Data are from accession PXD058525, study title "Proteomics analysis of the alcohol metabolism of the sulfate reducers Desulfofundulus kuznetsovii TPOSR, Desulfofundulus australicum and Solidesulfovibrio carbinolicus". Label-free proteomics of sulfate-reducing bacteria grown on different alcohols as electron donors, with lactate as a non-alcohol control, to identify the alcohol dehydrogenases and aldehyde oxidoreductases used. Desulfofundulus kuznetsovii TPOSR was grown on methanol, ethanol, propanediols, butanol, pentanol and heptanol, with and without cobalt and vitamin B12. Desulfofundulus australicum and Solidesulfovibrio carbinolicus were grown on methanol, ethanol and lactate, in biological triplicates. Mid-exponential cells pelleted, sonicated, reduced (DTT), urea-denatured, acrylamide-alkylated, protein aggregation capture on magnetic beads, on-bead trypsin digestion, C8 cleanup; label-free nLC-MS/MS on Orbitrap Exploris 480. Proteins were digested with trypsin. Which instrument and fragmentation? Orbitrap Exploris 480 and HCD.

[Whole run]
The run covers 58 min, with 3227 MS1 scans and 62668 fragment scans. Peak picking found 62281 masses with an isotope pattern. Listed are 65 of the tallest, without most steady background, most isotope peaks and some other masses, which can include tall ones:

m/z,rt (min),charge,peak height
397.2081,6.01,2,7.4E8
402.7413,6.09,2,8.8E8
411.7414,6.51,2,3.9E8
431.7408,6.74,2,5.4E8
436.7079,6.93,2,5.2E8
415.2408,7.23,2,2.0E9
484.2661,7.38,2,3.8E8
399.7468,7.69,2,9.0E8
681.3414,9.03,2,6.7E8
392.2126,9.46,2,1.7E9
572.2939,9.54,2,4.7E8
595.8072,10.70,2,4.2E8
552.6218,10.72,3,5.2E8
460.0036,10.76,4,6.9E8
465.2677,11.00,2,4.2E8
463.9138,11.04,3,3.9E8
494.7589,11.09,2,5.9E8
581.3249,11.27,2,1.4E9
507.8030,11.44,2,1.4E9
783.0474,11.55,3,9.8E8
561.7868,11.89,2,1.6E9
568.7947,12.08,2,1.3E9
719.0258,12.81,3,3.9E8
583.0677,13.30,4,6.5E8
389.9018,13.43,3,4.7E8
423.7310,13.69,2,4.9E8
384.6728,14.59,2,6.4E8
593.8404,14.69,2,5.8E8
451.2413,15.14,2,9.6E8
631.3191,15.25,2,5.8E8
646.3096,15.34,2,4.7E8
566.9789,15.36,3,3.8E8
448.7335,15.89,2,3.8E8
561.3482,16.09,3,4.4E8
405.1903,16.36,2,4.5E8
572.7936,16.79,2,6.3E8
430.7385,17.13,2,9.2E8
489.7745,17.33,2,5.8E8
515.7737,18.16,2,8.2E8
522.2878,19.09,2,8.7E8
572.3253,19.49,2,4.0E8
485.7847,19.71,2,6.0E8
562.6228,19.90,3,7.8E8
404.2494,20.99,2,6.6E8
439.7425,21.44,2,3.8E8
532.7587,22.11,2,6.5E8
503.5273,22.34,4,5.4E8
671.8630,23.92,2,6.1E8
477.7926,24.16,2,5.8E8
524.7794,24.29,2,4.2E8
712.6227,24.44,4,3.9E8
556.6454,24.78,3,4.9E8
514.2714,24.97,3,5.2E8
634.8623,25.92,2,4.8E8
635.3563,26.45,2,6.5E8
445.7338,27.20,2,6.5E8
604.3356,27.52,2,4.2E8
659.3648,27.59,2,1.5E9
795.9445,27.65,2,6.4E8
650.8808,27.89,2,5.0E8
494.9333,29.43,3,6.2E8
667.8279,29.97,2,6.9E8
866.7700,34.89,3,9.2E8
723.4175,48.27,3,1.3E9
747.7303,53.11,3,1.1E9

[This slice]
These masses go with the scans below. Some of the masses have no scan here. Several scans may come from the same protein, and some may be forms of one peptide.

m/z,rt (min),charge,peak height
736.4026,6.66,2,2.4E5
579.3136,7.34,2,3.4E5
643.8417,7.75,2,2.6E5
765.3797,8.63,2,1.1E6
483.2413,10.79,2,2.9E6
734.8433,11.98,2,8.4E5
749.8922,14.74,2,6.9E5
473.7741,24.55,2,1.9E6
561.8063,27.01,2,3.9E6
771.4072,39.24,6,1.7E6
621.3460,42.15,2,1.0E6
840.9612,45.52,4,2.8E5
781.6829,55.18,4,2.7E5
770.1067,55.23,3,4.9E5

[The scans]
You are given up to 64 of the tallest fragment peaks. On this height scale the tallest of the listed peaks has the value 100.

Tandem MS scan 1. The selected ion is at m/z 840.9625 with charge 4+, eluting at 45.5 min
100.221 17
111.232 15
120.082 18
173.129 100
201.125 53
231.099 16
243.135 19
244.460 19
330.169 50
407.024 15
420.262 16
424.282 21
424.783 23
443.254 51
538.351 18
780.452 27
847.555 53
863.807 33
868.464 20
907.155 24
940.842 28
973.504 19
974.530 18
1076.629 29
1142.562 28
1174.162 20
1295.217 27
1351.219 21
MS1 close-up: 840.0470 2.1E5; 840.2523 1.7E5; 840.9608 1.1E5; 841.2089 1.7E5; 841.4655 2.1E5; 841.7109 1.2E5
Interpreted peaks:
m/z 173.13: a2
m/z 201.13: b2
m/z 847.56: y7
m/z 443.25: b4
m/z 330.17: b3
m/z 863.81: y23^3
m/z 1076.63: y9
m/z 1295.22: y23^2
m/z 780.45: y13^2
m/z 1351.22: y24-17^2
m/z 424.28: y7^2
m/z 243.14: internal IE
m/z 538.35: y4
m/z 231.10: internal TE
Top hit: SIELVTEGGETELDKTVIEQLNDPLVHLLR
Match confidence: high, 90%

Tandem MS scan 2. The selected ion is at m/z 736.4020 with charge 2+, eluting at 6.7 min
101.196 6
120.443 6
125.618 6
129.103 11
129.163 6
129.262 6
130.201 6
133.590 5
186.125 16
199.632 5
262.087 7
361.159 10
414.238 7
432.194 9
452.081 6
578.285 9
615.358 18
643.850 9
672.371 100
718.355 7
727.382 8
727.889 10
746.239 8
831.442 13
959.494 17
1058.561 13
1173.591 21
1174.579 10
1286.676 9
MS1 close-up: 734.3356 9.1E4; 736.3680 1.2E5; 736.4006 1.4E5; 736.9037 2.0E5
Interpreted peaks:
m/z 1173.59: y11
m/z 615.36: y6
m/z 959.49: y9
m/z 186.13: b2
m/z 1058.56: y10
m/z 831.44: y8
m/z 727.89: parent-17^2
m/z 578.29: y11-18^2
m/z 1286.68: y12
m/z 643.85: y12^2
m/z 727.38: parent-18^2
m/z 414.24: b4
Top hit: GKIDVQSEPGKGTR
Match confidence: high, 90%

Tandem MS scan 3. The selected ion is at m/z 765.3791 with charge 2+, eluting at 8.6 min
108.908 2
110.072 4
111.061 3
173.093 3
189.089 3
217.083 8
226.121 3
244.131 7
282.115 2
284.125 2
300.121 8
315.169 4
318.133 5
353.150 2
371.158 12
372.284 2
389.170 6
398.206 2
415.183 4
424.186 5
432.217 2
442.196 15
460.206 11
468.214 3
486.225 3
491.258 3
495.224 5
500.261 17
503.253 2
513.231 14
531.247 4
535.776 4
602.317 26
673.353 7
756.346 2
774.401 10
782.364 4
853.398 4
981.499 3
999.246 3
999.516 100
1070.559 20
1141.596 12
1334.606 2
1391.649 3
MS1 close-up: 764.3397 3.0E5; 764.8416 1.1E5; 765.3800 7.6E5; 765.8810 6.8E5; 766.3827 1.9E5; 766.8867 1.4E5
Interpreted peaks:
m/z 999.52: y10
m/z 602.32: y6
m/z 1070.56: y11
m/z 500.26: y10^2
m/z 442.20: b5-18
m/z 513.23: b6-18
m/z 371.16: b4-18
m/z 1141.60: y12
m/z 460.21: b5
m/z 774.40: y8
m/z 300.12: b3-18
m/z 217.08: b2
m/z 244.13: internal TAA
m/z 673.35: y7
m/z 389.17: b4
m/z 318.13: b3
m/z 531.25: b6
m/z 535.78: y11^2
m/z 315.17: internal TAAA
m/z 981.50: y10-18
m/z 173.09: internal TA
m/z 226.12: internal PQ
m/z 491.26: y10-18^2
m/z 189.09: a2
m/z 756.35: b8
m/z 398.21: internal APQT
Top hit: SETAAAPQTAPSAEAK
Match confidence: very high, 99%

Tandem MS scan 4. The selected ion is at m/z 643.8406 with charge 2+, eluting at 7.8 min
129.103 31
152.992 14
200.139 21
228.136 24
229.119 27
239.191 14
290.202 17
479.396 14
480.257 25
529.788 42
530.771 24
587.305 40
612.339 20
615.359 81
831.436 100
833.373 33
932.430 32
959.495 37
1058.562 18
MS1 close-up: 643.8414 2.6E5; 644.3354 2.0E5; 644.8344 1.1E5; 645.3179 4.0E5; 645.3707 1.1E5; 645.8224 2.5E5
Compared with scan 2, this peptide measures about 185.12 Da lighter. Recurring here: scan 2's y6, y8, y9 and y10. Moved by the same mass: scan 2's b4 to 229.12 (b2 here).
Interpreted peaks:
m/z 831.44: y8
m/z 615.36: y6
m/z 529.79: y10^2
m/z 587.31: y11^2
m/z 959.50: y9
m/z 229.12: b2
m/z 480.26: y9^2
m/z 228.14: internal VQ
m/z 200.14: internal VQ-28
m/z 1058.56: y10
Top hit: IDVQSEPGKGTR
Match confidence: high, 90%

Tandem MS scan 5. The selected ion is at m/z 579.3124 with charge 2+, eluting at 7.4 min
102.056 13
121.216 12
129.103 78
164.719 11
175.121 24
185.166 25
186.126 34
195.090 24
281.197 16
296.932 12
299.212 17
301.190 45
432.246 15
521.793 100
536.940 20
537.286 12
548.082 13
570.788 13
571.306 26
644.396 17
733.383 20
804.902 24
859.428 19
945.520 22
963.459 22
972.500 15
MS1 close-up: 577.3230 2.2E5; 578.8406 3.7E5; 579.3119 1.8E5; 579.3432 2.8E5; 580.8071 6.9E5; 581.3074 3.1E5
Against scan 2, the neutral mass is about 314.18 Da lighter. Shared peaks include scan 2's b2. Shifted by that mass: scan 2's y11 to 859.43 (y8 here), y12 to 972.50 (y9 here).
Interpreted peaks:
m/z 129.10: y1-18
m/z 301.19: y3
m/z 186.13: b2
m/z 859.43: y8
m/z 299.21: b3
m/z 281.20: b3-18
m/z 972.50: y9
m/z 102.06: imm. E
Top hit: GKIDVQSEPGK
Match confidence: high, 90%

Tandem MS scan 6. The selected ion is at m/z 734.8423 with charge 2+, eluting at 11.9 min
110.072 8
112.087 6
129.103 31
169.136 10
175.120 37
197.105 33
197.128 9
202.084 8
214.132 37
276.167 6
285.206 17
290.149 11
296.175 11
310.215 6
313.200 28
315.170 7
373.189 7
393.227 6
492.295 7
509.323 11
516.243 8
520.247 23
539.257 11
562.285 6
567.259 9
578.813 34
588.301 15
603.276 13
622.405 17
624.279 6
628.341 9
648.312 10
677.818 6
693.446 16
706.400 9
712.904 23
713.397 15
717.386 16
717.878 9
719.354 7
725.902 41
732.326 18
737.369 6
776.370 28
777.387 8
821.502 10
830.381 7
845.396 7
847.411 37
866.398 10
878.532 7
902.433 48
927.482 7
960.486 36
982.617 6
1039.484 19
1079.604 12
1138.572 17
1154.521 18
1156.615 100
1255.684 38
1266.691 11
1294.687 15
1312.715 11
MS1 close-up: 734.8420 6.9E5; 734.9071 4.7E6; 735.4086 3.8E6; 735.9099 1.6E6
Interpreted peaks:
m/z 902.43: y8
m/z 175.12: y1
m/z 520.25: y9^2
m/z 1039.48: y9
m/z 1154.52: y10
m/z 732.33: y6
m/z 603.28: y5
m/z 290.15: y2
m/z 866.40: b8
m/z 567.26: b5
m/z 202.08: b2
m/z 110.07: imm. H
m/z 516.24: y4
m/z 315.17: b3
m/z 845.40: y7
m/z 719.35: b7-18
m/z 677.82: y12^2
m/z 624.28: b6
m/z 737.37: b7
m/z 112.09: imm. R-17
Top hit: NSIDHGIESPEDR
Match confidence: very high, 99%

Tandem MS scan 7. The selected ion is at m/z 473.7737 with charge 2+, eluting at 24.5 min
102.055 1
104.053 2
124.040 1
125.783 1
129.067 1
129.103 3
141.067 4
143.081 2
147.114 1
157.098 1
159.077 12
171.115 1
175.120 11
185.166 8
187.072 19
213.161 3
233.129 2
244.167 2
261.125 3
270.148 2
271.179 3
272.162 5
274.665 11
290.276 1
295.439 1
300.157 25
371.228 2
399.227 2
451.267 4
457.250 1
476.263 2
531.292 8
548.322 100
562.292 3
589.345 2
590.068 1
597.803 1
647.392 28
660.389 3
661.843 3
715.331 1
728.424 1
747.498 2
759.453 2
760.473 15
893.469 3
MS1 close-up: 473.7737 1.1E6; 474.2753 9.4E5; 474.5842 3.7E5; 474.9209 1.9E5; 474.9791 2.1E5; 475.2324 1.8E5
Interpreted peaks:
m/z 548.32: y4
m/z 647.39: y5
m/z 300.16: b3
m/z 187.07: b2
m/z 760.47: y6
m/z 159.08: a2
m/z 175.12: y1
m/z 274.67: y4^2
m/z 185.17: internal IV-28
m/z 531.29: y4-17
m/z 272.16: a3
m/z 451.27: y3
m/z 213.16: internal IV
m/z 271.18: y2-17
m/z 261.13: internal PY
m/z 233.13: internal PY-28
m/z 399.23: b4
m/z 102.06: imm. E
Top hit: GEIVPYIR
Match confidence: very high, 99%

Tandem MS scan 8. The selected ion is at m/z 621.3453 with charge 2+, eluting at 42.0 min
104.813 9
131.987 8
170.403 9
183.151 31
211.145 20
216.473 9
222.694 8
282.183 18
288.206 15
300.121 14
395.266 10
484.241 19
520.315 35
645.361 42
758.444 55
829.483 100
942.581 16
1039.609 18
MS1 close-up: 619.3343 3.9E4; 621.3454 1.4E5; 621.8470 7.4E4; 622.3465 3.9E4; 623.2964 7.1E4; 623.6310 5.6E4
Interpreted peaks:
m/z 829.48: y7
m/z 758.44: y6
m/z 645.36: y5
m/z 520.32: y9^2
m/z 183.15: internal PL-28
m/z 211.15: internal PL
m/z 484.24: b5
m/z 1039.61: y9
m/z 282.18: internal PLA
m/z 288.21: y2
m/z 300.12: b3
m/z 395.27: internal PLAL
Top hit: SDPLALLDELR
Match confidence: very high, 99%

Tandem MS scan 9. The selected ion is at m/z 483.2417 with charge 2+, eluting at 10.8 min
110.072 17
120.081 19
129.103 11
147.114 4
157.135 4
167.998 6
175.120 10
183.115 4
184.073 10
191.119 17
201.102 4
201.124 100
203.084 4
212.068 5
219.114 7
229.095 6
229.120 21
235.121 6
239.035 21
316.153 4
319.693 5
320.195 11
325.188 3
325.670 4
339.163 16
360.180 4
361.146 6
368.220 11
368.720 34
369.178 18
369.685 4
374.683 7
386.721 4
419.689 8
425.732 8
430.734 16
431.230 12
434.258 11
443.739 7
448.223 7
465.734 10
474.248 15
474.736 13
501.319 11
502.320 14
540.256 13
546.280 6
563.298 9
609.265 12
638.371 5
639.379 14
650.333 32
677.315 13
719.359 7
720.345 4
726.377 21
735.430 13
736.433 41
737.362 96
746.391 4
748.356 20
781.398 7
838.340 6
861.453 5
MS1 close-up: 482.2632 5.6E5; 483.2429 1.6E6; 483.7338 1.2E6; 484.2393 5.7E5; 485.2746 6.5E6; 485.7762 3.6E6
Interpreted peaks:
m/z 201.12: a2
m/z 737.36: y6
m/z 650.33: y5
m/z 229.12: b2
m/z 474.74: parent-17^2
m/z 129.10: y1-18
m/z 434.26: y3
m/z 563.30: y4
m/z 425.73: y7^2
m/z 719.36: y6-18
m/z 546.28: y4-17
m/z 360.18: y6-18^2
m/z 325.67: y5^2
m/z 720.35: y6-17
m/z 316.15: b3
m/z 147.11: y1
Top hit: DLSSEMRK
Match confidence: very high, 99%

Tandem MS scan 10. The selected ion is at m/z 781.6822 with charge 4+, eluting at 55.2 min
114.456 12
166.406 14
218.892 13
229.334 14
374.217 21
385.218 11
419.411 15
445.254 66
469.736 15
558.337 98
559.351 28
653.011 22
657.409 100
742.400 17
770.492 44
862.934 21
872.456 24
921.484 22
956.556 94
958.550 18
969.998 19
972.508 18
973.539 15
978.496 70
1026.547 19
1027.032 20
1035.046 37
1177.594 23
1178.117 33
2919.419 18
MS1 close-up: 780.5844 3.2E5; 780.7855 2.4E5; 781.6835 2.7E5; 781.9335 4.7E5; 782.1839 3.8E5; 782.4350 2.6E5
Interpreted peaks:
m/z 657.41: y6
m/z 558.34: y5
m/z 956.56: y9
m/z 978.50: b18^2
m/z 445.25: y4
m/z 770.49: y7
m/z 1035.05: b19^2
m/z 1177.59: b22^2
m/z 921.48: b17^2
m/z 862.93: b16-18^2
m/z 374.22: y3
m/z 970.00: b18-17^2
m/z 742.40: b21^3
Top hit: EAMQSLRVDAGKLDDLVNLVGELVIAQAR
Match confidence: high, 90%

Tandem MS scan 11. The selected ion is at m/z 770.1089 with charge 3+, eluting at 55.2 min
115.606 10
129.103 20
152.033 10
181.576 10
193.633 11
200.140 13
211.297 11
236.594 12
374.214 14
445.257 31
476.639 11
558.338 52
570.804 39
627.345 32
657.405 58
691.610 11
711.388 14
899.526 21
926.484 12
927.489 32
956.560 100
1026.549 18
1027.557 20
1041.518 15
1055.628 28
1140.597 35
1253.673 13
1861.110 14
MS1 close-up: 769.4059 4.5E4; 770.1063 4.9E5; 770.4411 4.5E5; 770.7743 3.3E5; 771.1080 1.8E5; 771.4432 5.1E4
Against scan 10, the neutral mass is about 815.39 Da lighter. The peaks in common include that scan's y3, y4, y5, y6 and y9. Moved by the same mass, divided by the ion's charge: scan 10's b18^2 to 570.80 (b11^2 here), b19^2 to 627.35 (b12^2 here).
Interpreted peaks:
m/z 956.56: y9
m/z 657.41: y6
m/z 558.34: y5
m/z 570.80: b11^2
m/z 1140.60: b11
m/z 627.35: b12^2
m/z 927.49: b9
m/z 445.26: y4
m/z 1055.63: y10
m/z 899.53: y8
m/z 1027.56: b10 13C
m/z 1026.55: b10
m/z 374.21: y3
m/z 1253.67: b12
Top hit: VDAGKLDDLVNLVGELVIAQAR
Match confidence: high, 90%

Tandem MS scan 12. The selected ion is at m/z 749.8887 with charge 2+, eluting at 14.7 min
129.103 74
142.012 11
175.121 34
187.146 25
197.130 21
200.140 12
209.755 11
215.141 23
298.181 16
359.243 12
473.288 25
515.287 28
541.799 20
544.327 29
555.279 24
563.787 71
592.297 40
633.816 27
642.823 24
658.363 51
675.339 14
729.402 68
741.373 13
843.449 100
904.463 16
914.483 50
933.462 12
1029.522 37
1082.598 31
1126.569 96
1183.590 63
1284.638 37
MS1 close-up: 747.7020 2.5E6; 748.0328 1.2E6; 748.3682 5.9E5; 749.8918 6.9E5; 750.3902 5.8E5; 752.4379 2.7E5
Interpreted peaks:
m/z 843.45: y8
m/z 1126.57: y11
m/z 563.79: y11^2
m/z 729.40: y7
m/z 1183.59: y12
m/z 658.36: y6
m/z 914.48: y9
m/z 592.30: y12^2
m/z 1284.64: y13
m/z 1029.52: y10
m/z 175.12: y1
m/z 544.33: y5
m/z 633.82: y13-18^2
m/z 187.15: a2
m/z 473.29: y4
m/z 642.82: y13^2
m/z 555.28: y11-17^2
m/z 215.14: b2
m/z 197.13: b2-18
m/z 298.18: b3-18
m/z 741.37: parent-17^2
m/z 359.24: y3
Top hit: LTTGPDANANANALR
Match confidence: very high, 99%

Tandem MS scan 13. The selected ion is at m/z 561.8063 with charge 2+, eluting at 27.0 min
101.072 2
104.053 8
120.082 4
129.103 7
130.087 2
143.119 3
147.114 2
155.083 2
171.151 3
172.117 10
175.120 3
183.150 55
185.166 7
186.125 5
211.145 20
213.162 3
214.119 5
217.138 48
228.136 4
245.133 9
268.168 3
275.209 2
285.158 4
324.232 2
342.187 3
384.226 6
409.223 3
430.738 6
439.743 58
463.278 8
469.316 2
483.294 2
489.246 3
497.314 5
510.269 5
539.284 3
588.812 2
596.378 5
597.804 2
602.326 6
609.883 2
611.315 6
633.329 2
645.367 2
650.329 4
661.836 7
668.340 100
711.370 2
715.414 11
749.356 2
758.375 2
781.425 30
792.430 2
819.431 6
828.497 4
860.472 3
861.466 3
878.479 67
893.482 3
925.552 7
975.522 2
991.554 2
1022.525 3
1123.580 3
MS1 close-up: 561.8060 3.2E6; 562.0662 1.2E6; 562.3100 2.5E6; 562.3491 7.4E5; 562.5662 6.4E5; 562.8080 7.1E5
Interpreted peaks:
m/z 668.34: y6
m/z 878.48: y8
m/z 439.74: y8^2
m/z 183.15: internal LP-28
m/z 217.14: a2
m/z 781.43: y7
m/z 211.15: internal LP
m/z 245.13: b2
m/z 104.05: imm. M
m/z 430.74: y8-18^2
m/z 611.32: y5
m/z 510.27: y4
m/z 650.33: y6-18
m/z 120.08: imm. F
m/z 861.47: b8
m/z 268.17: internal PIG
m/z 175.12: y1
m/z 860.47: y8-18
m/z 409.22: y3
m/z 342.19: b3
m/z 324.23: internal LPI
Top hit: MLPIGTTFSR
Match confidence: very high, 99%
Apparently also in the isolation window: IVGGVAVINVGAATETEMKEKK (4+, m/z 561.82): y1 147.11, b2 213.16, y2 275.21, b6 497.31, b7 596.38, y6 792.43, y7 893.48, y8 1022.53, y9 1123.58

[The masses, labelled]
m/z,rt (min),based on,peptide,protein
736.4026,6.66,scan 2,GKIDVQSEPGKGTR,Chemotaxis protein CheA (A0A4V0YQE4)
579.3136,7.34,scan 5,GKIDVQSEPGK,Chemotaxis protein CheA (A0A4V0YQE4)
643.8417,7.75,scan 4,IDVQSEPGKGTR,Chemotaxis protein CheA (A0A4V0YQE4)
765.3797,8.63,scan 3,SETAAAPQTAPSAEAK,Chemotaxis protein CheA (A0A4V0YQE4)
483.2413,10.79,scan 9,DLSSEMRK,Chemotaxis protein CheA (A0A4V0YQE4)
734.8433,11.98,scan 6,NSIDHGIESPEDR,Chemotaxis protein CheA (A0A4V0YQE4)
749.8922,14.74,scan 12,LTTGPDANANANALR,Chemotaxis protein CheA (A0A4V0YQE4)
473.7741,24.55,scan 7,GEIVPYIR,Chemotaxis protein CheA (A0A4V0YQE4)
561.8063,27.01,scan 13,MLPIGTTFSR,Chemotaxis protein CheA (A0A4V0YQE4)
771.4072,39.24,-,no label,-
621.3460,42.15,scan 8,SDPLALLDELR,Chemotaxis protein CheA (A0A4V0YQE4)
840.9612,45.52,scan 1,SIELVTEGGETELDKTVIEQLNDPLVHLLR,Chemotaxis protein CheA (A0A4V0YQE4)
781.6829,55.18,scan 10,EAMQSLRVDAGKLDDLVNLVGELVIAQAR,Chemotaxis protein CheA (A0A4V0YQE4)
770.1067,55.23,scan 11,VDAGKLDDLVNLVGELVIAQAR,Chemotaxis protein CheA (A0A4V0YQE4)

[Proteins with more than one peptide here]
- Scans 1, 2, 3, 4, 5, 6, 7, 8, 9, 10, 11, 12 and 13: 13 peptides of Chemotaxis protein CheA (C3Y92_01645, A0A4V0YQE4, Solidesulfovibrio carbinolicus). These scans cover residues 183-193, 226-240, 308-323, 332-360, 396-405, 412-462, 558-571 and 626-633 of its 717 residues.